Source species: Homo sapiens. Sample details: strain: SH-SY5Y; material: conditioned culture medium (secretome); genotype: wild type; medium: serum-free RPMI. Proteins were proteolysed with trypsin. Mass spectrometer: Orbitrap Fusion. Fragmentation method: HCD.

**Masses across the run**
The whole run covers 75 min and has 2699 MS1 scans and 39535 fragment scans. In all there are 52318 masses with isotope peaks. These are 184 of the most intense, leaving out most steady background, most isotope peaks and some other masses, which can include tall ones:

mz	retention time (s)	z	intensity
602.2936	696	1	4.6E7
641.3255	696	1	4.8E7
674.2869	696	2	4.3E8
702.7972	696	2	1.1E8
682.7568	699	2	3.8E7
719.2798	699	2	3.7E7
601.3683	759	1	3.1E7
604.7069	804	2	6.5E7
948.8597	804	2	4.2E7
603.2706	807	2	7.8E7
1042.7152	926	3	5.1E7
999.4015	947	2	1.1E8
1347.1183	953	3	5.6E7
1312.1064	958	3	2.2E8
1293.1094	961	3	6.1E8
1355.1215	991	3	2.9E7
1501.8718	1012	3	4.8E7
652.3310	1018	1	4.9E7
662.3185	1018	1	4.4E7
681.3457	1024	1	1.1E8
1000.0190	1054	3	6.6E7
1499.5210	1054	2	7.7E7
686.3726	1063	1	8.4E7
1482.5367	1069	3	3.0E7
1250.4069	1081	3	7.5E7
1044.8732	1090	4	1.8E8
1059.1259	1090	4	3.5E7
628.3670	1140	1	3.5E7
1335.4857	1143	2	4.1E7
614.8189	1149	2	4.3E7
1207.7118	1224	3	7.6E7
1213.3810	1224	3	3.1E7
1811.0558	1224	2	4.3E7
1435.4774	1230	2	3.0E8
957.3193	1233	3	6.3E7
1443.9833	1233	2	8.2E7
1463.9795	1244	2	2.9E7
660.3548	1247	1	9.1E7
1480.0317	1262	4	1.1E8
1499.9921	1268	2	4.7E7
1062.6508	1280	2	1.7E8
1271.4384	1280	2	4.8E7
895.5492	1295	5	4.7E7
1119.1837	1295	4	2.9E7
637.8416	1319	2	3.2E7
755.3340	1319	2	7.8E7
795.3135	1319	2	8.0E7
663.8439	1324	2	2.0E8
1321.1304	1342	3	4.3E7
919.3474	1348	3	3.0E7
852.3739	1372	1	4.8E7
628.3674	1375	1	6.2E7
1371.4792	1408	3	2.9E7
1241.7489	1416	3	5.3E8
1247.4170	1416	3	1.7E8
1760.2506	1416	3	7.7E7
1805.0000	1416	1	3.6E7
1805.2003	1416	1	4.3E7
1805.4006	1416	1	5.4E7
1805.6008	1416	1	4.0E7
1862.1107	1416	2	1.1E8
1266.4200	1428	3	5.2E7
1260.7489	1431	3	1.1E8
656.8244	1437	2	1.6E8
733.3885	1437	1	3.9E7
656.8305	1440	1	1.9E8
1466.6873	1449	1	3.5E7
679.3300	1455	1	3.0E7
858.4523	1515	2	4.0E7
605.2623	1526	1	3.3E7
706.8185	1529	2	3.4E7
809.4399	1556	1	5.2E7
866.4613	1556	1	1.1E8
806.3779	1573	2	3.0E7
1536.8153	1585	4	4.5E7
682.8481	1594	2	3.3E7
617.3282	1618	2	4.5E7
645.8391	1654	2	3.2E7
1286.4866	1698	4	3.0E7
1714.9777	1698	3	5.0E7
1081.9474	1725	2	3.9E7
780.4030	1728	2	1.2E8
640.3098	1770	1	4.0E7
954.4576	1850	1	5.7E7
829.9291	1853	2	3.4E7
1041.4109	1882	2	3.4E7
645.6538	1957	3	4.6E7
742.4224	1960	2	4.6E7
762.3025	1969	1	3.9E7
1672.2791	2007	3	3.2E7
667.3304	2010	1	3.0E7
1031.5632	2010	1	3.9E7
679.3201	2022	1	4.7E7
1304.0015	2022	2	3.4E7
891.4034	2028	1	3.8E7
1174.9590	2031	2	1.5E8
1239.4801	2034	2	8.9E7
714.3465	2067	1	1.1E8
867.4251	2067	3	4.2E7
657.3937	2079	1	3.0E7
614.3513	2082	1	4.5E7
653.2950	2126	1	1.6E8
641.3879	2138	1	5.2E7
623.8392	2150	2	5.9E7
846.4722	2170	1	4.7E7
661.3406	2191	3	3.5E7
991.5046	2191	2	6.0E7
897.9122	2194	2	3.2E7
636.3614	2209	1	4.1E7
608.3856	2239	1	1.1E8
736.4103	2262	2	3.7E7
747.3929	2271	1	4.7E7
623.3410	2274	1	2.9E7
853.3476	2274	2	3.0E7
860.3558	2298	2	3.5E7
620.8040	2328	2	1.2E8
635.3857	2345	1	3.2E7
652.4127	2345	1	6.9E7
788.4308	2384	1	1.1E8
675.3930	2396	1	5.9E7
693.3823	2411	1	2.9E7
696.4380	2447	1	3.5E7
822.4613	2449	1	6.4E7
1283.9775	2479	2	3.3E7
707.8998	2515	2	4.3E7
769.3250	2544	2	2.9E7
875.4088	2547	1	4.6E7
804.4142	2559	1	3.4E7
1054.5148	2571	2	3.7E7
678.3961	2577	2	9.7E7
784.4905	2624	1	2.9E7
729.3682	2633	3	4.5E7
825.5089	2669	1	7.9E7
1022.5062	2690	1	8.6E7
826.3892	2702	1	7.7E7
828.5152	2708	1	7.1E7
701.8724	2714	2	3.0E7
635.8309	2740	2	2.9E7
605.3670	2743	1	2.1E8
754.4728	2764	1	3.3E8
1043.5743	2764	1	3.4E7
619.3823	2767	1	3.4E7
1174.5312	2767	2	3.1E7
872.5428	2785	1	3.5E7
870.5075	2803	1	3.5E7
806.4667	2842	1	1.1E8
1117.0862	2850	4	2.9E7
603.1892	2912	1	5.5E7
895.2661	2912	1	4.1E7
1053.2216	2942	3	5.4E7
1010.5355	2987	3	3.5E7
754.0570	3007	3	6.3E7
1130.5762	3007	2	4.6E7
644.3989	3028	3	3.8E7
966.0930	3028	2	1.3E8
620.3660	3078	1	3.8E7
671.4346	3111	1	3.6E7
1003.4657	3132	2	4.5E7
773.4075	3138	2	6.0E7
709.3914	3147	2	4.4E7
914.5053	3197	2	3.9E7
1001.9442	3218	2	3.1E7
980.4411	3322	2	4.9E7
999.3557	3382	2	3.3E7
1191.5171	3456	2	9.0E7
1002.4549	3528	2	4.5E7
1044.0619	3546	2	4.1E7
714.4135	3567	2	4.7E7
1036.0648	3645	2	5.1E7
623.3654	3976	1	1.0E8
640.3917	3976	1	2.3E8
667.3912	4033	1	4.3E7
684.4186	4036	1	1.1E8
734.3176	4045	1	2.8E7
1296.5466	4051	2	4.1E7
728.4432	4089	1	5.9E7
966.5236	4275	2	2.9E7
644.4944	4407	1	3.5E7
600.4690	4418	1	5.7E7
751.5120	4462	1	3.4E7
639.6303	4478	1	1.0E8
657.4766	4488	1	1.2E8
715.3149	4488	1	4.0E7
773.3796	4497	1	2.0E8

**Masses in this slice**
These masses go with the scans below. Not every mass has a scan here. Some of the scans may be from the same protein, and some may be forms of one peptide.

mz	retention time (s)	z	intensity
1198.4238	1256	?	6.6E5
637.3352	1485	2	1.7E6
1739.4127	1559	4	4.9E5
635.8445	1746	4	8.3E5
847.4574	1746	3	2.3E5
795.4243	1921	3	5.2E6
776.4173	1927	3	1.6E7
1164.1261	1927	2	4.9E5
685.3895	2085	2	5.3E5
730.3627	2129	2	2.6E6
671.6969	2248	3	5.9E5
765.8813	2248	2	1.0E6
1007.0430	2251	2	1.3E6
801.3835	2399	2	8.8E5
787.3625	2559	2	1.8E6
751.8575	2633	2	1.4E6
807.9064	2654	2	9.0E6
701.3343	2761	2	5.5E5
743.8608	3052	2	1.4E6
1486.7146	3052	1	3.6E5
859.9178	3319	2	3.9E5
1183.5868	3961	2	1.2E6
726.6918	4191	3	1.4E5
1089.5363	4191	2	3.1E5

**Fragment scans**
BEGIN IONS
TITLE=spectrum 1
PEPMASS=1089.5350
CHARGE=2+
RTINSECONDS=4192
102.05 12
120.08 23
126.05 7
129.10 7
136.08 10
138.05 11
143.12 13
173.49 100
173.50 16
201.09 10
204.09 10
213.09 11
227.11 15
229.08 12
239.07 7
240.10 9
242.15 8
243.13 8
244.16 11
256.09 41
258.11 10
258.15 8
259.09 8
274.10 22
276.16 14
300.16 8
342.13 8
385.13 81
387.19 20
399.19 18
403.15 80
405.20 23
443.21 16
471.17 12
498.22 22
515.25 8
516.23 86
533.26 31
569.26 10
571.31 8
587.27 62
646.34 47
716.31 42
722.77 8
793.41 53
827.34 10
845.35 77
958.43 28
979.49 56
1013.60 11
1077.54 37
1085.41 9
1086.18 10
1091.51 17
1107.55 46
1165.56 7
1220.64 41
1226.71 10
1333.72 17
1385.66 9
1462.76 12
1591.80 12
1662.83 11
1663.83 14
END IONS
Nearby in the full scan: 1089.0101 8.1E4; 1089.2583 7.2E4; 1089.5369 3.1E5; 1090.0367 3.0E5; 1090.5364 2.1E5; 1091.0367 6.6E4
Top candidate: (cam)-DTELAEELLQWFLQEEK
Confidence: medium, 70%
Identified fragments:
- b4, 516.23
- b3-H2O, 385.13
- b3, 403.15
- b7, 845.35
- b5, 587.27
- y7, 979.49
- y6, 793.41
- y5, 646.34
- y8, 1107.55
- b6, 716.31
- b2-H2O, 256.09
- y4, 533.26
- b8, 958.43
- immonium F, 120.08
- y3, 405.20
- b4-H2O, 498.22
- b2, 274.10
- y3-H2O, 387.19
- y10, 1333.72
- int. ELAE, 443.21
- y2, 276.16
- y13+i, 1663.83
- y12, 1591.80
- immonium E, 102.05
- y11, 1462.76
- y13, 1662.83
- int. QE, 258.11
- b7-H2O, 827.34
- b5-H2O, 569.26
- int. AE, 201.09
- b11, 1385.66
- int. QE-H2O, 240.10
- y2-H2O, 258.15
- y4-H2O, 515.25
- int. EE, 259.09
- int. EL, 243.13
- int. LQ, 242.15
- y1-H2O, 129.10

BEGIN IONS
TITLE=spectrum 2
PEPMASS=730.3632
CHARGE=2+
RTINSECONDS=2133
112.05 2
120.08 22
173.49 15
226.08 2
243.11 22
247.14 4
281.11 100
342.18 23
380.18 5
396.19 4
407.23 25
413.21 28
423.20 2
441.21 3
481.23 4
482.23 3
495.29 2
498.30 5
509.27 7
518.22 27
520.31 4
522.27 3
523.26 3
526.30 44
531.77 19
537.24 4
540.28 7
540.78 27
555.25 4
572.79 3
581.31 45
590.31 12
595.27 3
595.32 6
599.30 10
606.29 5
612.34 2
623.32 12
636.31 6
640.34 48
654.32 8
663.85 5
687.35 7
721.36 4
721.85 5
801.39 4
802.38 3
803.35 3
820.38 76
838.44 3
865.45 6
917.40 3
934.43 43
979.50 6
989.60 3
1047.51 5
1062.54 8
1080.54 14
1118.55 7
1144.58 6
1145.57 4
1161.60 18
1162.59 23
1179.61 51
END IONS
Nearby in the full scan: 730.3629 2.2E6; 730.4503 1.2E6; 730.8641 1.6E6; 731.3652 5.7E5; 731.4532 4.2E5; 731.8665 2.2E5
Top candidate: NQVALNPQNTVFD
Confidence: high, 99%
Identified fragments:
- y2, 281.11
- y7, 820.38
- b11, 1179.61
- b6, 640.34
- b5, 526.30
- y8, 934.43
- b4, 413.21
- b3, 342.18
- b11-NH3, 1162.59
- immonium F, 120.08
- b2, 243.11
- b11-H2O, 1161.60
- b10, 1080.54
- b6-NH3, 623.32
- b10-H2O, 1062.54
- int. PQNTV, 540.28
- b5-NH3, 509.27
- y10, 1118.55
- int. PQNTVF, 687.35
- b8, 865.45
- b9, 979.50
- y3, 380.18
- y9, 1047.51
- parent-NH3(2+), 721.85
- a5, 498.30
- int. VF, 247.14
- y4, 481.23
- b4-NH3, 396.19
- parent-H2O(2+), 721.36
- y7-NH3, 803.35
- y7-H2O, 802.38
- y5, 595.27
- y8-NH3, 917.40
- int. PQNT, 441.21
- b2-NH3, 226.08

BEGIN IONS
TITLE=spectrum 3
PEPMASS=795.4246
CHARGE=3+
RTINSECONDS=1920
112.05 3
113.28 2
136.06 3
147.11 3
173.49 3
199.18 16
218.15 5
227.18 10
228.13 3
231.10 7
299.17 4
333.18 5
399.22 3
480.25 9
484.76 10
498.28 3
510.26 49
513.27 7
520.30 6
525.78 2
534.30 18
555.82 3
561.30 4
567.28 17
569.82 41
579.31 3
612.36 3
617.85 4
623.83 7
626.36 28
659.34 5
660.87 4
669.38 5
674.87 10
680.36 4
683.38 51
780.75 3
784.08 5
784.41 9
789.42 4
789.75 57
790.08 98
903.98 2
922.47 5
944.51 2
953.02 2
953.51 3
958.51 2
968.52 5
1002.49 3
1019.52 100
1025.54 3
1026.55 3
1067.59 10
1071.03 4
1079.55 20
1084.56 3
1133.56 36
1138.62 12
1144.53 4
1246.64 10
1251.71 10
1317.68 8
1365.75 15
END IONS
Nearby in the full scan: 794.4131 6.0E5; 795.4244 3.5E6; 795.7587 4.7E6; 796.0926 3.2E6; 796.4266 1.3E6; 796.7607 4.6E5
Top candidate: LIGDAAK(cam)NQVALNPQNTVFDAK
Confidence: medium, 70%
Identified fragments:
- y9, 1019.52
- parent-NH3(3+)+i, 790.08
- parent-NH3(3+), 789.75
- b13(2+), 683.38
- y9(2+), 510.26
- b11(2+), 569.82
- y10, 1133.56
- b12(2+), 626.36
- y20(2+), 1079.55
- b10(2+), 534.30
- y10(2+), 567.28
- a2, 199.18
- b13, 1365.75
- b11, 1138.62
- b13-NH3(2+), 674.87
- b10, 1067.59
- b12, 1251.71
- b9(2+), 484.76
- y11, 1246.64
- b2, 227.18
- y4, 480.25
- y12, 1317.68
- y11(2+), 623.83
- y3, 333.18
- b9, 968.52
- y2, 218.15
- y8, 922.47
- y12(2+), 659.34
- b12-NH3(2+), 617.85
- y5-H2O, 561.30
- y20-NH3(2+), 1071.03
- parent-H2O(3+), 789.42
- y6, 680.36
- int. QVA, 299.17
- b18(2+)+i, 953.51
- b19(2+), 1026.55
- y1, 147.11
- y9-NH3, 1002.49
- b4, 399.22
- int. QV, 228.13
- y5, 579.31
- b10-NH3(2+), 525.78
- b18-NH3(2+), 944.51
- b18(2+), 953.02

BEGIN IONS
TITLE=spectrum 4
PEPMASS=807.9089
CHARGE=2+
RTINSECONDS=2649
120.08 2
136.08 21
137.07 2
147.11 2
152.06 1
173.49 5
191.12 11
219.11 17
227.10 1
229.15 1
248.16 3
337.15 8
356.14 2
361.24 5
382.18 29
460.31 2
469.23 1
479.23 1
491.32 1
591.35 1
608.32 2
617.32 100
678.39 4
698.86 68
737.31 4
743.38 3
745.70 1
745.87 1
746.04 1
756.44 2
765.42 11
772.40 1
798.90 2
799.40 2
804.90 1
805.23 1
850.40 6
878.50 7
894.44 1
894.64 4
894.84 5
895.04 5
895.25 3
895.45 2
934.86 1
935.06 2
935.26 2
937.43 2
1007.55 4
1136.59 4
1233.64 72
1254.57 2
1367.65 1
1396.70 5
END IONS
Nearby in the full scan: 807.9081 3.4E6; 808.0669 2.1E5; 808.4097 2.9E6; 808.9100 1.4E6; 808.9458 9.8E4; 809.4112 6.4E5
Top candidate: AFYPEEISSMVLTK
Confidence: high, 99%
Identified fragments:
- y11(2+), 617.32
- y11, 1233.64
- y12(2+), 698.86
- b3, 382.18
- immonium Y, 136.08
- b2, 219.11
- y7, 765.42
- a2, 191.12
- y8, 878.50
- b7, 850.40
- y3, 361.24
- y12, 1396.70
- y9, 1007.55
- b6, 737.31
- y6, 678.39
- y10, 1136.59
- y2, 248.16
- b11, 1254.57
- y4, 460.31
- b8, 937.43
- parent-NH3(2+), 799.40
- y11-H2O(2+), 608.32
- y1, 147.11
- int. PEE, 356.14
- immonium F, 120.08
- parent-H2O(2+), 798.90
- y13(2+), 772.40
- int. PE, 227.10
- b12, 1367.65
- int. PEEI, 469.23
- b4, 479.23
- y5, 591.35

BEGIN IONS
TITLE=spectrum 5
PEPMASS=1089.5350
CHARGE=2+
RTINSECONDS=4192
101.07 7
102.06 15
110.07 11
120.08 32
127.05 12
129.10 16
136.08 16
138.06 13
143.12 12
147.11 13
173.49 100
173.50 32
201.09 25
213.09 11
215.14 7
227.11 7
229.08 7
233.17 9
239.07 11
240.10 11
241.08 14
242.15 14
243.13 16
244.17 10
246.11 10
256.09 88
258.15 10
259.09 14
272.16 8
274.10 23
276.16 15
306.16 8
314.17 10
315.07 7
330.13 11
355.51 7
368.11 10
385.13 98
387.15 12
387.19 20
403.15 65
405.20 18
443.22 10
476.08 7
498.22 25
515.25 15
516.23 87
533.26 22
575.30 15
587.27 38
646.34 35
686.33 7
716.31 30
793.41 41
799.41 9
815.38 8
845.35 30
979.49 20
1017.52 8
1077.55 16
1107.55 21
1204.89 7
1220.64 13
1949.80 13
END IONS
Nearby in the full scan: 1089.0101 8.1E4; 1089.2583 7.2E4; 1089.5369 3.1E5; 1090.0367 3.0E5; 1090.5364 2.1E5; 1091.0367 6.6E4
Top candidate: (cam)-DTELAEELLQWFLQEEK
Confidence: medium, 75%
Identified fragments:
- b3-H2O, 385.13
- b2-H2O, 256.09
- b4, 516.23
- b3, 403.15
- y6, 793.41
- b5, 587.27
- y5, 646.34
- immonium F, 120.08
- b6, 716.31
- b7, 845.35
- b4-H2O, 498.22
- int. AE, 201.09
- b2, 274.10
- y4, 533.26
- y8, 1107.55
- y7, 979.49
- y3-H2O, 387.19
- y3, 405.20
- int. EL, 243.13
- y1-H2O, 129.10
- y2, 276.16
- immonium E, 102.06
- y4-H2O, 515.25
- int. LQWF, 575.30
- int. EE, 259.09
- int. LQ, 242.15
- int. EE-H2O, 241.08
- y9, 1220.64
- y1, 147.11
- int. QEE, 387.15
- int. AEE, 330.13
- int. ELAE, 443.22
- y2-H2O, 258.15
- a2, 246.11
- int. ELA, 314.17
- int. EL-CO, 215.14
- immonium Q, 101.07

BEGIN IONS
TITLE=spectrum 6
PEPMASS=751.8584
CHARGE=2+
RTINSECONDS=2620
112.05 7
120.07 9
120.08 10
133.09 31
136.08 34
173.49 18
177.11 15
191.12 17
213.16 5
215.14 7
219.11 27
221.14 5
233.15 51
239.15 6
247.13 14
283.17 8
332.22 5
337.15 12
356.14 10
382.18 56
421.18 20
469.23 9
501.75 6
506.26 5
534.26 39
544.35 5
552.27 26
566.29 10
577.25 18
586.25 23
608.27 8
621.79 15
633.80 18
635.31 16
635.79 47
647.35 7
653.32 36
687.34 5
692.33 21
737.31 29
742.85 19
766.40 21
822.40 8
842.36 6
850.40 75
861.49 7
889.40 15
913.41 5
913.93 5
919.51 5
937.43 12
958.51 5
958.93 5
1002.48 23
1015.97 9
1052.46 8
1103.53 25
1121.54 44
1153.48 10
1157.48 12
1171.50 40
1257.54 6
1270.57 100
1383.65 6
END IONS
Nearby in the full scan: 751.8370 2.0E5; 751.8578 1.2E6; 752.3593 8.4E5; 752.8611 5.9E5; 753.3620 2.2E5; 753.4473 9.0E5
Against scan 4, this peptide measures about 112.10 Da lighter. The peaks in common include that scan's b2, b3, b6, b7 and b8. Shifted by that mass: scan 4's y6 to 566.29 (y5 here), y7 to 653.32 (y6 here), y8 to 766.40 (y7 here), y11 to 1121.54 (y10 here).
Top candidate: AFYPEEISSM(ox)VLT
Confidence: high, 99%
Identified fragments:
- b11, 1270.57
- b7, 850.40
- b3, 382.18
- y2, 233.15
- y10, 1121.54
- b10, 1171.50
- y6, 653.32
- immonium Y, 136.08
- b6, 737.31
- b2, 219.11
- y10-H2O, 1103.53
- y7, 766.40
- int. SSM(ox)V, 421.18
- parent-H2O(2+), 742.85
- a2, 191.12
- y6-H2O, 635.31
- b8, 937.43
- immonium F, 120.08
- int. PEE, 356.14
- b10-H2O, 1153.48
- y5, 566.29
- y1, 120.07
- int. PEEI, 469.23
- a7, 822.40
- b5, 608.27
- y2-H2O, 215.14
- b12, 1383.65
- y3, 332.22
- int. VL, 213.16

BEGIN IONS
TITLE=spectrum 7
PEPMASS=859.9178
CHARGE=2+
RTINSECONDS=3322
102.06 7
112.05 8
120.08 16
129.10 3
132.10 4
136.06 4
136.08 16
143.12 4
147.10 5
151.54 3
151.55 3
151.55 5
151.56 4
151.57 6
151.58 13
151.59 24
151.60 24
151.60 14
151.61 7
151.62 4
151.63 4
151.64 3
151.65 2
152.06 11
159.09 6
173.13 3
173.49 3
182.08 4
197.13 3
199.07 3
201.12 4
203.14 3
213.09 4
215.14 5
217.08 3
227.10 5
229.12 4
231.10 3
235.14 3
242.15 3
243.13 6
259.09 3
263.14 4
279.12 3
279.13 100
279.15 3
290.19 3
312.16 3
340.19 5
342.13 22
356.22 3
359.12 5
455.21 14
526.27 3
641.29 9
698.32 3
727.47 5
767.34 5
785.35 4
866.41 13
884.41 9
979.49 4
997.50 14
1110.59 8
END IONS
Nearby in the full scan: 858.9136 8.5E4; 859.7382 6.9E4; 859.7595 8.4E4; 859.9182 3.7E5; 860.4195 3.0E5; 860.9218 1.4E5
Top candidate: DPELWGSVLLESNPY
Confidence: high, 99%
Identified fragments:
- y2, 279.13
- b3, 342.13
- immonium Y, 136.08
- b4, 455.21
- b9, 997.50
- b8-H2O, 866.41
- b5, 641.29
- b8, 884.41
- b10, 1110.59
- immonium E, 102.06
- int. EL, 243.13
- immonium W, 159.09
- int. PE, 227.10
- b7-H2O, 767.34
- int. EL-CO, 215.14
- int. PEL, 340.19
- b7, 785.35
- b9-H2O, 979.49
- b2, 213.09
- y1, 182.08
- b6, 698.32
- int. PELW, 526.27
- int. ES, 217.08
- int. ES-H2O, 199.07
- int. LLE, 356.22

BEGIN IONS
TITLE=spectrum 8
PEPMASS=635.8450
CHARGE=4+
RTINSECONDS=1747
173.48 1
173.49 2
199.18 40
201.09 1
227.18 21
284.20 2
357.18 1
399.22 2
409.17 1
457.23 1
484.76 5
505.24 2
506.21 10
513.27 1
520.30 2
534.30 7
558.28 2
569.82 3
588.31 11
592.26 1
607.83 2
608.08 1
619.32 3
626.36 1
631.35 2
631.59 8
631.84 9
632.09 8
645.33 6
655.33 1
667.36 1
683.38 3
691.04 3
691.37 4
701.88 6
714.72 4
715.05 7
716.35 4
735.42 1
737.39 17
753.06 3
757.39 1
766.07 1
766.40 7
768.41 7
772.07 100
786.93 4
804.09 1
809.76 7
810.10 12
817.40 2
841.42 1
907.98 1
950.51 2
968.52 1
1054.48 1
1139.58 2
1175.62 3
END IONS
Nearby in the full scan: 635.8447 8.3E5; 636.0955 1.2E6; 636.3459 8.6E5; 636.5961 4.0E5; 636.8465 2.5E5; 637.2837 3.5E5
Top candidate: LIGDAAK(cam)NQVALNPQNTVFDAKR
Confidence: fairly high, 85%
Identified fragments:
- y21(3+), 772.07
- a2, 199.18
- b2, 227.18
- y13(2+), 737.39
- y22(3+)+i, 810.10
- y10(2+), 588.31
- parent-NH3(4+)+i, 631.84
- parent-NH3(4+)+2i, 632.09
- parent-NH3(4+), 631.59
- y19(3+)+i, 715.05
- y22(3+), 809.76
- b10(2+), 534.30
- y11(2+), 645.33
- y12(2+), 701.88
- b9(2+), 484.76
- y18(3+)+i, 691.37
- y14(2+), 786.93
- y19(3+), 714.72
- y20(3+), 753.06
- y18(3+), 691.04
- b11(2+), 569.82
- y5-NH3, 619.32
- y10, 1175.62
- b13(2+), 683.38
- y8, 950.51
- b4, 399.22
- b3, 284.20
- y6, 735.42
- b9, 968.52
- b12(2+), 626.36
- y17(3+), 667.36
- y16(2+), 907.98
- int. IGDA, 357.18

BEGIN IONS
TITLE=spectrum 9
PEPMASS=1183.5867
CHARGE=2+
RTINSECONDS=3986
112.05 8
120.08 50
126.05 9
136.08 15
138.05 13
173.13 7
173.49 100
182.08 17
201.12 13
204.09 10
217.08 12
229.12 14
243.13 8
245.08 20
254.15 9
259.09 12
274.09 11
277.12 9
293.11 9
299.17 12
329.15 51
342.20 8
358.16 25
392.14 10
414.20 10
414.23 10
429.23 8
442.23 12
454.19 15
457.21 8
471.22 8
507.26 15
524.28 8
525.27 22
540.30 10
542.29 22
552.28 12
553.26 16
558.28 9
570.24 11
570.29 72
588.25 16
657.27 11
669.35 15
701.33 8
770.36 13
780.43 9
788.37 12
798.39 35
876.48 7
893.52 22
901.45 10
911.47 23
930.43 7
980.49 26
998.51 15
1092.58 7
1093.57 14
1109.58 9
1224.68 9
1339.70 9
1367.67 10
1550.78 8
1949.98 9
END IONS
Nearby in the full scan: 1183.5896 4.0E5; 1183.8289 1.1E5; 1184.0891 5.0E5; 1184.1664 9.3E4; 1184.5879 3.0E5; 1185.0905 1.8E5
Top candidate: unknown

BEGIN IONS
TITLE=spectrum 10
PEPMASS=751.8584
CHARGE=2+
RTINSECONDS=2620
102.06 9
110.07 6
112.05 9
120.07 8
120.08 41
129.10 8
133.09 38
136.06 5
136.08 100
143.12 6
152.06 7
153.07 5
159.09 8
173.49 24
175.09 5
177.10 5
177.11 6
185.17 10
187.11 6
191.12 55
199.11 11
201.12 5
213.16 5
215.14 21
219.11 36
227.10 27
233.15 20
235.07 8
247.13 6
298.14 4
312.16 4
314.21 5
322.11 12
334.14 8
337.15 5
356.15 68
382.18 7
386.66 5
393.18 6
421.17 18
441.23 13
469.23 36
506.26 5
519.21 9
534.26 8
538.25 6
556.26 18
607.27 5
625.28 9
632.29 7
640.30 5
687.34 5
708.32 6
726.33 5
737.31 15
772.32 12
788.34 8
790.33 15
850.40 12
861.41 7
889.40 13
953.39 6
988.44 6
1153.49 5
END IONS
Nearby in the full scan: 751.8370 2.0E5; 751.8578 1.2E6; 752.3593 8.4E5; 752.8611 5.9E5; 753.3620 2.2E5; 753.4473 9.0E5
The same precursor as scan 6 and at about the same time. Recurring here: that scan's b2, b3, b6, b7, y1 and y2.
Top candidate: AFYPEEISSM(ox)VLT
Confidence: high, 99%
Identified fragments:
- immonium Y, 136.08
- int. PEE, 356.15
- a2, 191.12
- immonium F, 120.08
- int. PEEI, 469.23
- b2, 219.11
- y2-H2O, 215.14
- y2, 233.15
- int. SSM(ox)V, 421.17
- int. PEEIS, 556.26
- b6, 737.31
- int. SSM(ox), 322.11
- b7, 850.40
- y1-H2O, 102.06
- int. YPEE, 519.21
- int. SM(ox)V, 334.14
- y1, 120.07
- b3, 382.18
- y3-H2O, 314.21
- b10-H2O, 1153.49

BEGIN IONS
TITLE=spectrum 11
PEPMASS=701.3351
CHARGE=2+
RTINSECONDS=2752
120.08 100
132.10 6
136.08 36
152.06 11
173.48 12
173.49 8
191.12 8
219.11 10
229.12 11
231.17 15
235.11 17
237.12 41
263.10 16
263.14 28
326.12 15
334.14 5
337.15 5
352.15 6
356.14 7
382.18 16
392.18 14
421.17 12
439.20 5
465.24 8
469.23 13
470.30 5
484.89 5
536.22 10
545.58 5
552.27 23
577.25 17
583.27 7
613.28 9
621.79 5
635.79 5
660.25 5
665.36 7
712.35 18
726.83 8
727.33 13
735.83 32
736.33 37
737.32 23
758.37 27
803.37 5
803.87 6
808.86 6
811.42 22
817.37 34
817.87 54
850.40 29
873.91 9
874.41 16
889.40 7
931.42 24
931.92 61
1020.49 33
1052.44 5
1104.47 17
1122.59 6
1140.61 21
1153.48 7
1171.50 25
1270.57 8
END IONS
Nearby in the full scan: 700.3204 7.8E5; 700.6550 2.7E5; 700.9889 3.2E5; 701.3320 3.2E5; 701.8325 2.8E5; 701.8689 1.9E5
Against scan 6, this peptide measures about 101.05 Da lighter. Recurring here: scan 6's b2, b3, b7, b10 and b11. Moved by the same mass: scan 6's y2 to 132.10 (y1 here), y3 to 231.17 (y2 here), y5 to 465.24 (y4 here), y6 to 552.27 (y5 here), y7 to 665.36 (y6 here).
Top candidate: AFYPEEISSM(ox)VL
Confidence: high, 99%
Identified fragments:
- immonium F, 120.08
- immonium Y, 136.08
- y9, 1020.49
- b7, 850.40
- b10, 1171.50
- y5, 552.27
- b3, 382.18
- y2, 231.17
- int. PEEI, 469.23
- int. SSM(ox)V, 421.17
- b2, 219.11
- a2, 191.12
- y4, 465.24
- b11, 1270.57
- b10-H2O, 1153.48
- y6, 665.36
- int. PEE, 356.14
- y1, 132.10
- int. SM(ox)V, 334.14

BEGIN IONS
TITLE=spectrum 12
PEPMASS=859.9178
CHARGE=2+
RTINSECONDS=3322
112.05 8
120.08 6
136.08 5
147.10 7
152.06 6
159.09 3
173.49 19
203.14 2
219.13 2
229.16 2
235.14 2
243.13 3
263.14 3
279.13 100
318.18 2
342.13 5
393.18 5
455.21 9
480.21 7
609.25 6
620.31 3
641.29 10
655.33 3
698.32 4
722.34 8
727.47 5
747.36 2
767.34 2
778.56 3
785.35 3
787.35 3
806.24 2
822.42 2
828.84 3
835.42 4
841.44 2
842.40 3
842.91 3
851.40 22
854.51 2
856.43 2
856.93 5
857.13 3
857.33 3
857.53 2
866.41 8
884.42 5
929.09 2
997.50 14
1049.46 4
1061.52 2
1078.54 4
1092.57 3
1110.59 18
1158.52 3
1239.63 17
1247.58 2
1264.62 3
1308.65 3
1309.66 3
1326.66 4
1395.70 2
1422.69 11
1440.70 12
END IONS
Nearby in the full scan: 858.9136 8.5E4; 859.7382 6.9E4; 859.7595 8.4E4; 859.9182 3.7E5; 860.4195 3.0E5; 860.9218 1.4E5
The same precursor as scan 7 and at about the same time. Shared peaks include that scan's b4, b5, b6, b7, b8, b9, b10 and y2.
Top candidate: DPELWGSVLLESNPY
Confidence: high, 99%
Identified fragments:
- y2, 279.13
- parent-NH3(2+), 851.40
- b10, 1110.59
- b11, 1239.63
- b9, 997.50
- b13, 1440.70
- b13-H2O, 1422.69
- b5, 641.29
- b4, 455.21
- b8-H2O, 866.41
- y6, 722.34
- y4, 480.21
- y5, 609.25
- b3, 342.13
- b8, 884.42
- y3, 393.18
- immonium Y, 136.08
- y7, 835.42
- b12, 1326.66
- y10, 1078.54
- b6, 698.32
- b7, 785.35
- int. EL, 243.13
- y11, 1264.62
- b12-H2O+i, 1309.66
- b10-H2O, 1092.57
- b12-H2O, 1308.65
- immonium W, 159.09
- y10-NH3, 1061.52
- b7-H2O, 767.34
- a8, 856.43

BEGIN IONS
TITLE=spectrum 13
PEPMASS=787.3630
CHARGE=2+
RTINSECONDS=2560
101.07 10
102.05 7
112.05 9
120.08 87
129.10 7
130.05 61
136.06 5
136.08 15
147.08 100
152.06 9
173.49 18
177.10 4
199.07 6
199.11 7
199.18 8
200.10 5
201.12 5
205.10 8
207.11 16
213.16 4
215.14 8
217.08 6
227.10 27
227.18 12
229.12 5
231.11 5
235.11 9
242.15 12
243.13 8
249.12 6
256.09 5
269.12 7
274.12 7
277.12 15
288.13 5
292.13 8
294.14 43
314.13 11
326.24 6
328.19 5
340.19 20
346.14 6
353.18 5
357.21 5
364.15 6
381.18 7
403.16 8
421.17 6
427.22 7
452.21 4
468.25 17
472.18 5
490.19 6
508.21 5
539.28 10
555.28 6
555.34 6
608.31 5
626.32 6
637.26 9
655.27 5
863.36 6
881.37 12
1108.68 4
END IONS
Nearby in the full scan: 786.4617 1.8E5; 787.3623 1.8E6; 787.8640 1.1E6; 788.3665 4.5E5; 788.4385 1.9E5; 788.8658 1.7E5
Top candidate: FGSEFSPELQASFQ
Confidence: high, 98%
Identified fragments:
- y1, 147.08
- immonium F, 120.08
- y1-NH3, 130.05
- y2, 294.14
- int. PE, 227.10
- int. PEL, 340.19
- int. PELQ, 468.25
- int. FS-CO, 207.11
- y2-NH3, 277.12
- int. LQ, 242.15
- b8, 881.37
- int. SPE, 314.13
- int. PELQA, 539.28
- immonium Q, 101.07
- int. FS, 235.11
- b6-H2O, 637.26
- b2, 205.10
- b3, 292.13
- int. EL, 243.13
- b4-H2O, 403.16
- int. EL-CO, 215.14
- int. PE-CO, 199.11
- b3-H2O, 274.12
- int. SPEL, 427.22
- immonium E, 102.05
- y3, 381.18
- int. PELQAS, 626.32
- int. SE, 217.08
- b4, 421.17
- b8-H2O, 863.36
- int. SE-H2O, 199.07
- y3-NH3, 364.15
- int. QA, 200.10
- b6, 655.27
- y4, 452.21
- a2, 177.10

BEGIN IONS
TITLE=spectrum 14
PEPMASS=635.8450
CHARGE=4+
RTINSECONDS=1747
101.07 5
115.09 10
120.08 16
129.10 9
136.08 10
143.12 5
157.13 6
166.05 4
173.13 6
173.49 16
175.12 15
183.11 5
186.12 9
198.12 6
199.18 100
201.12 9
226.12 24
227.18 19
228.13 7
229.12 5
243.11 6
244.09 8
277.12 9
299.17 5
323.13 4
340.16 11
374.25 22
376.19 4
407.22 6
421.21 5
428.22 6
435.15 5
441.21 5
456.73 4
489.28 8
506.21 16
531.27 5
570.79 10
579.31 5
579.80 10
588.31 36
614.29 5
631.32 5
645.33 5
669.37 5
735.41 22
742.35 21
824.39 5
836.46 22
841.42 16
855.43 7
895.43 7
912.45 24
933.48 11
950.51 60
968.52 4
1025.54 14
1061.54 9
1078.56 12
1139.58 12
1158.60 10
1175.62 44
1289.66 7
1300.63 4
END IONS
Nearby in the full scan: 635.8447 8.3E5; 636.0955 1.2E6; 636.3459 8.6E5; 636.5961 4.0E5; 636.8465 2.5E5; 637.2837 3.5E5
The same precursor as scan 8 and at about the same time. Recurring here: that scan's b2, b9, y6, y8, y10, y10(2+) and y11(2+).
Top candidate: LIGDAAK(cam)NQVALNPQNTVFDAKR
Confidence: low, 55%
Runners-up: (cam)-LIGDAAKNQVALNPQNTVFDAKR [very low, 10%]; LIGD(cam)AAKNQVALNPQNTVFDAKR [very low, 5%]
Same sequence; the site is what is uncertain.
Identified fragments, taking the likeliest candidate:
- a2, 199.18
- y8, 950.51
- y10, 1175.62
- y10(2+), 588.31
- int. PQ, 226.12
- y6, 735.41
- y7, 836.46
- y3, 374.25
- b2, 227.18
- immonium F, 120.08
- y1, 175.12
- y9, 1078.56
- int. NPQ, 340.16
- y8-NH3, 933.48
- y10-NH3(2+), 579.80
- y10-NH3, 1158.60
- y9-NH3, 1061.54
- int. TV, 201.12
- y4, 489.28
- int. GDA, 244.09
- y11, 1289.66
- int. QV, 228.13
- int. TV-CO, 173.13
- int. PQ-CO, 198.12
- int. NQ, 243.11
- int. QVA, 299.17
- immonium Q, 101.07
- int. PQNT, 441.21
- y11(2+), 645.33
- int. TV-H2O, 183.11
- y10-H2O(2+), 579.31
- y9-NH3(2+), 531.27
- b9, 968.52

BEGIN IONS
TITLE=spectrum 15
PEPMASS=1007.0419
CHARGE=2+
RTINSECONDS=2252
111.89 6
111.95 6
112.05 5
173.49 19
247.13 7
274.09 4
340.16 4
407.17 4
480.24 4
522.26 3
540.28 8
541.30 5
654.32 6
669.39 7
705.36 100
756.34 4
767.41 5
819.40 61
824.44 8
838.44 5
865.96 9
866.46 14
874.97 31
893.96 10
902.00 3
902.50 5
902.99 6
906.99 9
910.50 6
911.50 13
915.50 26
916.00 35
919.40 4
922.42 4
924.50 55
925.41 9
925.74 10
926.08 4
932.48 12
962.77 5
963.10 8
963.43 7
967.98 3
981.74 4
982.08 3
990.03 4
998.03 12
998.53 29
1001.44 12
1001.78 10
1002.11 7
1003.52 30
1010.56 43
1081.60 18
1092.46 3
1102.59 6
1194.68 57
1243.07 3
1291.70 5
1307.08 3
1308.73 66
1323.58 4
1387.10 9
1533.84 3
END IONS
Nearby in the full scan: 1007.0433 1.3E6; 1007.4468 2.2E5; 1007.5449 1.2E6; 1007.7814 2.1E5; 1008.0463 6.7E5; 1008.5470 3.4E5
Top candidate: LIGDAAKNQVALNPQNTVF
Confidence: high, 99%
Identified fragments:
- y6, 705.36
- b13, 1308.73
- y7, 819.40
- b12, 1194.68
- b18(2+), 924.50
- b10, 1010.56
- b18-NH3(2+), 916.00
- b17(2+), 874.97
- y9, 1003.52
- parent-NH3(2+), 998.53
- b18-H2O(2+), 915.50
- b11, 1081.60
- b17-NH3(2+), 866.46
- b9, 911.50
- parent-H2O(2+), 998.03
- y8, 932.48
- y17(2+), 893.96
- b17-H2O(2+), 865.96
- b16(2+), 824.44
- int. PQNTV, 540.28
- b7, 669.39
- y10, 1102.59
- b13-NH3, 1291.70
- b6, 541.30
- y4, 480.24
- int. NPQ, 340.16
- b15, 1533.84

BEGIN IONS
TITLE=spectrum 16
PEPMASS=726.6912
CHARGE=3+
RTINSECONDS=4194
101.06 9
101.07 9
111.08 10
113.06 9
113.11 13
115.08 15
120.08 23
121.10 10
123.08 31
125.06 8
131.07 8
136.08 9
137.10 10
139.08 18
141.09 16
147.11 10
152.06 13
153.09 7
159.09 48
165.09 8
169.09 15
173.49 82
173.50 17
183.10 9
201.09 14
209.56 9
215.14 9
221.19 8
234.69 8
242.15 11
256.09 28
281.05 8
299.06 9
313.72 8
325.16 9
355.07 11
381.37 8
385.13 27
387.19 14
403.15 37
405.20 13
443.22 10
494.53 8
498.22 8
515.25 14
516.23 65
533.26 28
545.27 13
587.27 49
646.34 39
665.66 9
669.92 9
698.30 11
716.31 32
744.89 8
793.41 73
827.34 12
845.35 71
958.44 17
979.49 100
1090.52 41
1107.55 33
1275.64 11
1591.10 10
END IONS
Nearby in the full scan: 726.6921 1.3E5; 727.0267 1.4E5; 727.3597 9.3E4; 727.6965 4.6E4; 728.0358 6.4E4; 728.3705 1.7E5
Top candidate: (cam)-DTELAEELLQWFLQEEK
Confidence: medium, 75%
Identified fragments:
- y7, 979.49
- y6, 793.41
- b7, 845.35
- b4, 516.23
- b5, 587.27
- immonium W, 159.09
- y8-NH3, 1090.52
- y5, 646.34
- b3, 403.15
- y8, 1107.55
- b6, 716.31
- y4, 533.26
- b2-H2O, 256.09
- b3-H2O, 385.13
- immonium F, 120.08
- b8, 958.44
- y4-H2O, 515.25
- y3-H2O, 387.19
- int. AE, 201.09
- y8-H2O(2+), 545.27
- y3, 405.20
- b7-H2O, 827.34
- b6-H2O, 698.30
- int. LQ, 242.15
- y1, 147.11
- immonium Q, 101.07
- b4-H2O, 498.22

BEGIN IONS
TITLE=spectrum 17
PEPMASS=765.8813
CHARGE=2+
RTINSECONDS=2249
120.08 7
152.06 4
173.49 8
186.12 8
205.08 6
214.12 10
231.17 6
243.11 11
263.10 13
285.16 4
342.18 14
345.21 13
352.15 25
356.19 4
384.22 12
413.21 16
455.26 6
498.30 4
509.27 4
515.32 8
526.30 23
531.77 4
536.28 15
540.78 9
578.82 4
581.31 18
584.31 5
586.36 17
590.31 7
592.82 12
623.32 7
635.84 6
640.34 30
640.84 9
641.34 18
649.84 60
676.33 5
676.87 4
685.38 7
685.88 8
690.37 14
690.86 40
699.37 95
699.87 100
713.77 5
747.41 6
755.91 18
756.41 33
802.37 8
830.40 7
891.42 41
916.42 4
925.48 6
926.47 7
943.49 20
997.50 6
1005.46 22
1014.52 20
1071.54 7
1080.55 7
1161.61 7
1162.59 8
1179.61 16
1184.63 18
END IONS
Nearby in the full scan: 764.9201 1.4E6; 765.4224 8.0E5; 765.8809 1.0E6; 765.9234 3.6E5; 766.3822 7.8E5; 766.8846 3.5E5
Relative to scan 2, the neutral mass is about 71.04 Da heavier. Recurring here: that scan's b2, b3, b4, b5, b6, b10 and b11. Shifted by that mass: that scan's y2 to 352.15 (y3 here), y7 to 891.42 (y8 here), y8 to 1005.46 (y9 here).
Top candidate: NQVALNPQNTVFDA
Confidence: high, 99%
Identified fragments:
- y8, 891.42
- b6, 640.34
- y3, 352.15
- b5, 526.30
- y9, 1005.46
- b4, 413.21
- b11, 1179.61
- b3, 342.18
- b2, 243.11
- b11-NH3, 1162.59
- b11-H2O, 1161.61
- immonium F, 120.08
- b10, 1080.55
- b6-NH3, 623.32
- y2, 205.08
- b5-NH3, 509.27

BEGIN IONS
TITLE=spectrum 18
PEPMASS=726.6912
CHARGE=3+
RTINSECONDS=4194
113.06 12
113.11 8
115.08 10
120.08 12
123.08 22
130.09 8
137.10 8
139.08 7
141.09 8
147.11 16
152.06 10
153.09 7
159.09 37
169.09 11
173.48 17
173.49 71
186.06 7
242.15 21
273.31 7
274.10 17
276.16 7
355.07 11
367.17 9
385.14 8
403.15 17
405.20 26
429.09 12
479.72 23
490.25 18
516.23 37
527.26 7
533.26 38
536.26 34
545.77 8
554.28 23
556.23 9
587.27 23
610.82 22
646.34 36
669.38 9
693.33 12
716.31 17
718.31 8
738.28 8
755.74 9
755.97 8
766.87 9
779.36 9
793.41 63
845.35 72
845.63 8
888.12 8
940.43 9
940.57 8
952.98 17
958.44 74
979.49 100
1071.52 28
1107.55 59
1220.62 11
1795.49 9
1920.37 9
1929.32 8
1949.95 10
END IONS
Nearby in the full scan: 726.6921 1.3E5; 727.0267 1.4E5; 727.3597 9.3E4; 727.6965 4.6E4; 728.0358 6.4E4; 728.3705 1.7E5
Top candidate: D(cam)TELAEELLQWFLQEEK
Confidence: low, 40%
Runners-up: (cam)-DTELAEELLQWFLQEEK [very low, 15%]
Same sequence; the site is what is uncertain.
Identified fragments, taking the likeliest candidate:
- y7, 979.49
- b8, 958.44
- b7, 845.35
- y6, 793.41
- y8, 1107.55
- y4, 533.26
- immonium W, 159.09
- b4, 516.23
- y5, 646.34
- b9, 1071.52
- y3, 405.20
- y8(2+), 554.28
- b5, 587.27
- y9(2+), 610.82
- int. LQ, 242.15
- y7(2+), 490.25
- y15(2+), 952.98
- b3, 403.15
- b2, 274.10
- b6, 716.31
- y1, 147.11
- immonium F, 120.08
- y9, 1220.62
- b8-H2O, 940.43
- b3-H2O, 385.14
- y1-NH3, 130.09
- y8-NH3(2+), 545.77
- y2, 276.16

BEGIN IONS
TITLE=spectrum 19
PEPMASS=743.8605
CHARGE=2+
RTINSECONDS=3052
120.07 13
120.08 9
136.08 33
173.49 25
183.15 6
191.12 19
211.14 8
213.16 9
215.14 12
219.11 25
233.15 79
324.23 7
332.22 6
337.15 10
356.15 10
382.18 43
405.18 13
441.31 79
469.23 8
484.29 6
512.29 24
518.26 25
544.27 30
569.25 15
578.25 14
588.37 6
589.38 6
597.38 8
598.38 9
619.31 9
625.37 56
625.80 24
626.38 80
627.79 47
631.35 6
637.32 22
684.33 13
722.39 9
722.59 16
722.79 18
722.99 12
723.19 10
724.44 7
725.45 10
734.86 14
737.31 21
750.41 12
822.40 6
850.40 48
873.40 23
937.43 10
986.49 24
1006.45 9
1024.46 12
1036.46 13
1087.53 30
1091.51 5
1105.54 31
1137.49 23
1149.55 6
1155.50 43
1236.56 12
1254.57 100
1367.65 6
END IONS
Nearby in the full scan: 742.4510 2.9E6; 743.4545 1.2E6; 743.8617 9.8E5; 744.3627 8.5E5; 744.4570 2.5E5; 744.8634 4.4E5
Relative to scan 6, the neutral mass is about 16.00 Da lighter. Shared peaks include scan 6's b2, b3, b6, b7, b8, y1, y2 and y3. Moved by the same mass: that scan's b10 to 1155.50, b11 to 1254.57, b12 to 1367.65, y6 to 637.32, y7 to 750.41.
Top candidate: AFYPEEISSMVLT
Confidence: high, 99%
Identified fragments:
- b11, 1254.57
- y2, 233.15
- b7, 850.40
- b10, 1155.50
- b3, 382.18
- immonium Y, 136.08
- y10, 1105.54
- y10-H2O, 1087.53
- b2, 219.11
- b10-H2O, 1137.49
- y6, 637.32
- b6, 737.31
- a2, 191.12
- parent-H2O(2+), 734.86
- y1, 120.07
- int. SSMV, 405.18
- y2-H2O, 215.14
- b11-H2O, 1236.56
- b9, 1024.46
- y7, 750.41
- b8, 937.43
- int. PEE, 356.15
- y6-H2O, 619.31
- immonium F, 120.08
- b9-H2O, 1006.45
- int. VL, 213.16
- int. PEEI, 469.23
- y3, 332.22
- b12, 1367.65
- a7, 822.40

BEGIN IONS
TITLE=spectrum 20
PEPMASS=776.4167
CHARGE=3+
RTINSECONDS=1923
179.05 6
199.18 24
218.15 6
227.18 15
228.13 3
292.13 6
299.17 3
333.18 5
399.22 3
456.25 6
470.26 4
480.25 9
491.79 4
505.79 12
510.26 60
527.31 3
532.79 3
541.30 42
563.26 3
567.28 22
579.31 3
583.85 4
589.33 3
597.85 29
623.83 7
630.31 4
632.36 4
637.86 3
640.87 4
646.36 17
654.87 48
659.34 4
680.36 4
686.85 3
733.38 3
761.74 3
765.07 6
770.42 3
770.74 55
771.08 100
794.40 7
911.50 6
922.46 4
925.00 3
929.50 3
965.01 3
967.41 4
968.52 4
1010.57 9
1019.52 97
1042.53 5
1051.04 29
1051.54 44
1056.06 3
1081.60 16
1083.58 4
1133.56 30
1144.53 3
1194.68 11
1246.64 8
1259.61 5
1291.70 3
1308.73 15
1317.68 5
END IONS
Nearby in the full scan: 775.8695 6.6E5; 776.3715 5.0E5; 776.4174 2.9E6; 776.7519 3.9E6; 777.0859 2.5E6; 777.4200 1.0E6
Relative to scan 15, this peptide measures about 314.16 Da heavier. The peaks in common include that scan's b6, b9, b10, b11, b12 and b13. Shifted by that mass: that scan's y4 to 794.40 (y7 here), y6 to 1019.52 (y9 here), y7 to 1133.56 (y10 here), y8 to 1246.64 (y11 here), y9 to 1317.68 (y12 here).
Top candidate: LIGDAAKNQVALNPQNTVFDAK
Confidence: high, 99%
Identified fragments:
- parent-NH3(3+)+i, 771.08
- y9, 1019.52
- y9(2+), 510.26
- parent-NH3(3+), 770.74
- b13(2+), 654.87
- y20(2+)+i, 1051.54
- b6, 541.30
- y10, 1133.56
- y20(2+), 1051.04
- b12(2+), 597.85
- a2, 199.18
- y10(2+), 567.28
- b13-NH3(2+), 646.36
- b11, 1081.60
- b13, 1308.73
- b2, 227.18
- b10(2+), 505.79
- b12, 1194.68
- y4, 480.25
- b10, 1010.57
- y11, 1246.64
- y7, 794.40
- y11(2+), 623.83
- y2, 218.15
- b9(2+), 456.25
- b9, 911.50
- y3, 333.18
- y12, 1317.68
- y20-NH3(2+), 1042.53
- y12(2+), 659.34
- b5, 470.26
- y8, 922.46
- y6, 680.36
- b4, 399.22
- int. QVA, 299.17
- y5, 579.31
- parent-H2O(3+), 770.42
- b11-NH3(2+), 532.79
- int. QV, 228.13
- y18(2+), 965.01
- y17(2+), 929.50
- b12-NH3(2+), 589.33
- b13-NH3, 1291.70

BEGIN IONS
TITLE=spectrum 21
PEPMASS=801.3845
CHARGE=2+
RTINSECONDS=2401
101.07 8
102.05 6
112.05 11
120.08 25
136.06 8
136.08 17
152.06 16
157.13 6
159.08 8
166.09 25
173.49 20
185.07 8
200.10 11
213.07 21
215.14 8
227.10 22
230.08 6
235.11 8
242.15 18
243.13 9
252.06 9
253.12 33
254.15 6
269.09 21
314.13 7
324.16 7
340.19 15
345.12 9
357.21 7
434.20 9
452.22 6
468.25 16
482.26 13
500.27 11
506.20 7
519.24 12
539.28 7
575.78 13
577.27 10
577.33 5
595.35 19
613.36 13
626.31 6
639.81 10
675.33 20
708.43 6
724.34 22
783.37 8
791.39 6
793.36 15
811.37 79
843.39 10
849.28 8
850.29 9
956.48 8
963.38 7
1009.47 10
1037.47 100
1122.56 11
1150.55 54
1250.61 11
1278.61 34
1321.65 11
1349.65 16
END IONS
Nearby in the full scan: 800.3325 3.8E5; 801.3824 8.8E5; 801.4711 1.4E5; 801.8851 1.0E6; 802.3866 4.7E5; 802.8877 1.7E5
Top candidate: RFGSEFSPELQASF
Confidence: high, 99%
Identified fragments:
- b9, 1037.47
- b7, 811.37
- b10, 1150.55
- b11, 1278.61
- y2, 253.12
- immonium F, 120.08
- y1, 166.09
- b6, 724.34
- int. PE, 227.10
- b12(2+), 675.33
- int. LQ, 242.15
- int. PELQ, 468.25
- b12, 1349.65
- b7-H2O, 793.36
- int. PEL, 340.19
- b10(2+), 575.78
- b9(2+), 519.24
- a10, 1122.56
- a11, 1250.61
- a12, 1321.65
- int. QA, 200.10
- b11(2+), 639.81
- b5, 577.27
- a9, 1009.47
- int. EL, 243.13
- y4-H2O, 434.20
- immonium Q, 101.07
- y2-H2O, 235.11
- int. EL-CO, 215.14
- int. AS, 159.08
- int. PELQA, 539.28
- int. SPE, 314.13
- y3, 324.16
- int. PELQAS, 626.31
- y4, 452.22
- immonium E, 102.05
- y7, 791.39

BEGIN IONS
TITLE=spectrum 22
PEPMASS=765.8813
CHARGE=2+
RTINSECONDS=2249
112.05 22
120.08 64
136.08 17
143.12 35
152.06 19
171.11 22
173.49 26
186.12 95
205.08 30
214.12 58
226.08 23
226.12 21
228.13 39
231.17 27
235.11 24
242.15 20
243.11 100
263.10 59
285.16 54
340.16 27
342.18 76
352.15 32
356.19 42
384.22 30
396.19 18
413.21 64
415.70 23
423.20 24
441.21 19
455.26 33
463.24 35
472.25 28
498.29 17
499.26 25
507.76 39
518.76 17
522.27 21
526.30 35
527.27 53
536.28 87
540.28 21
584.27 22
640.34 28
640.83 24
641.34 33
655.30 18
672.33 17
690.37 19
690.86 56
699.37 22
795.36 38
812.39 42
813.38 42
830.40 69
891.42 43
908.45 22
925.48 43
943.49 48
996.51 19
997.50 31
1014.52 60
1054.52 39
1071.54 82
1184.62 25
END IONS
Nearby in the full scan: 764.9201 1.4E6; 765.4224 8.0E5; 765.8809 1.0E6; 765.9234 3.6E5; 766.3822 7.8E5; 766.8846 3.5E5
The same precursor as scan 17 and at about the same time. The peaks in common include scan 17's b2, b3, b4, b5, b6, y2, y3 and y8.
Top candidate: NQVALNPQNTVFDA
Confidence: high, 99%
Identified fragments:
- b2, 243.11
- b3, 342.18
- immonium F, 120.08
- b4, 413.21
- y8, 891.42
- b5, 526.30
- y3, 352.15
- y2, 205.08
- b6, 640.34
- int. NPQ, 340.16
- b2-NH3, 226.08
- int. PQNTV, 540.28
- int. PQNT, 441.21
- b4-NH3, 396.19

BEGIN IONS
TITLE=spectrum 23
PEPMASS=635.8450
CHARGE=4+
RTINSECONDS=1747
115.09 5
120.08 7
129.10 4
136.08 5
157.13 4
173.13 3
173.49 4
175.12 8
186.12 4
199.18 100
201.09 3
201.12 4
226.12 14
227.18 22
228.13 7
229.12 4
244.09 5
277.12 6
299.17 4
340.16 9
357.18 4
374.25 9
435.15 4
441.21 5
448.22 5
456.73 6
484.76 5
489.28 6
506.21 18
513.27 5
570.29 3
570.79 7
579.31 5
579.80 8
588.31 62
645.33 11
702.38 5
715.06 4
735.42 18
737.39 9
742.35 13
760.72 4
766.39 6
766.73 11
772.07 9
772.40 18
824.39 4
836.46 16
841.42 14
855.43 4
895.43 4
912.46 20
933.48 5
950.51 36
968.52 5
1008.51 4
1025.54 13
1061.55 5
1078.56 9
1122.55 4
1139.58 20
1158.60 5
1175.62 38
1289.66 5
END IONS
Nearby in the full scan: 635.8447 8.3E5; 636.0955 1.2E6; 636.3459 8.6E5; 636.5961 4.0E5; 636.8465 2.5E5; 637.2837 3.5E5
The same precursor as scan 8 and at about the same time. The peaks in common include that scan's b9(2+), y6, y8, y10, y10(2+), y11(2+), y13(2+) and y21(3+).
Top candidate: LIGDAAK(cam)NQVALNPQNTVFDAKR
Confidence: low, 60%
Runners-up: LIGD(cam)AAKNQVALNPQNTVFDAKR [very low, 10%]; (cam)-LIGDAAKNQVALNPQNTVFDAKR [very low, 5%]
Same sequence; the site is what is uncertain.
Identified fragments, taking the likeliest candidate:
- a2, 199.18
- y10(2+), 588.31
- y10, 1175.62
- y8, 950.51
- b2, 227.18
- y21(3+)+i, 772.40
- y6, 735.42
- y7, 836.46
- int. PQ, 226.12
- y11(2+), 645.33
- int. NPQ, 340.16
- y21(3+), 772.07
- y13(2+), 737.39
- y3, 374.25
- y9, 1078.56
- y1, 175.12
- y10-NH3(2+), 579.80
- immonium F, 120.08
- int. QV, 228.13
- y4, 489.28
- y11, 1289.66
- int. GDA, 244.09
- y10-H2O(2+), 579.31
- y8-NH3, 933.48
- b9, 968.52
- int. PQNT, 441.21
- y10-NH3, 1158.60
- y9-NH3, 1061.55
- b9(2+), 484.76
- int. TV, 201.12
- int. IGDA, 357.18
- int. QVA, 299.17
- int. TV-CO, 173.13

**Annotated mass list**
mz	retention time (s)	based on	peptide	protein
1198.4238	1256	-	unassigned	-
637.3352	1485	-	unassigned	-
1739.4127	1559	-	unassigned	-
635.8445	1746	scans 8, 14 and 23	LIGDAAK(cam)NQVALNPQNTVFDAKR	HSPA1A
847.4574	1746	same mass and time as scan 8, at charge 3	LIGDAAK(cam)NQVALNPQNTVFDAKR	HSPA1A
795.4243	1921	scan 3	LIGDAAK(cam)NQVALNPQNTVFDAK (uncertain)	HSPA1A, if the peptide is right
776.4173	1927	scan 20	LIGDAAKNQVALNPQNTVFDAK	HSPA1A
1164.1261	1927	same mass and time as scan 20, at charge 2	LIGDAAKNQVALNPQNTVFDAK	HSPA1A
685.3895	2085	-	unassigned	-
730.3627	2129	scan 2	NQVALNPQNTVFD	HSPA1A
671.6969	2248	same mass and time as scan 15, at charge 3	LIGDAAKNQVALNPQNTVF	HSPA1A
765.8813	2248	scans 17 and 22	NQVALNPQNTVFDA	HSPA1A
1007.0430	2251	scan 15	LIGDAAKNQVALNPQNTVF	HSPA1A
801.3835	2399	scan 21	RFGSEFSPELQASF	Hemoglobin fetal subunit beta (P02081) of Bos taurus (or a close relative), a contaminant
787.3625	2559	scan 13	FGSEFSPELQASFQ	Hemoglobin fetal subunit beta (P02081) of Bos taurus (or a close relative), a contaminant
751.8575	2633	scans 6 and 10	AFYPEEISSM(ox)VLT	HSPA1A (or a close relative)
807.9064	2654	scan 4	AFYPEEISSMVLTK	HSPA1A (or a close relative)
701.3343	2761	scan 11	AFYPEEISSM(ox)VL	HSPA1A (or a close relative)
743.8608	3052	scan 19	AFYPEEISSMVLT	HSPA1A (or a close relative)
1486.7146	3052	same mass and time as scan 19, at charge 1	AFYPEEISSMVLT	HSPA1A (or a close relative)
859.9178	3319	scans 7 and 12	DPELWGSVLLESNPY	CLTC
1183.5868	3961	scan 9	unassigned	-
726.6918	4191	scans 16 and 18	(cam)-DTELAEELLQWFLQEEK (uncertain)	CLTC, if the peptide is right
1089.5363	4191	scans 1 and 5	(cam)-DTELAEELLQWFLQEEK (uncertain)	CLTC, if the peptide is right

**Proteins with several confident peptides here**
- Scans 2, 4, 6, 8, 10, 11, 15, 17, 19, 20 and 22: 8 peptides of Heat shock 70 kDa protein 1A (HSPA1A, P0DMV8). These scans cover residues 50-72 and 113-126 of its 641 residues. 3 of the peptides could also come from a close relative. Scans 3, 14 and 23 may belong here too.
- Scans 13 and 21: 2 peptides of Hemoglobin fetal subunit beta (P02081, Bos taurus), a common contaminant. These scans cover residues 116-130 of its 145 residues.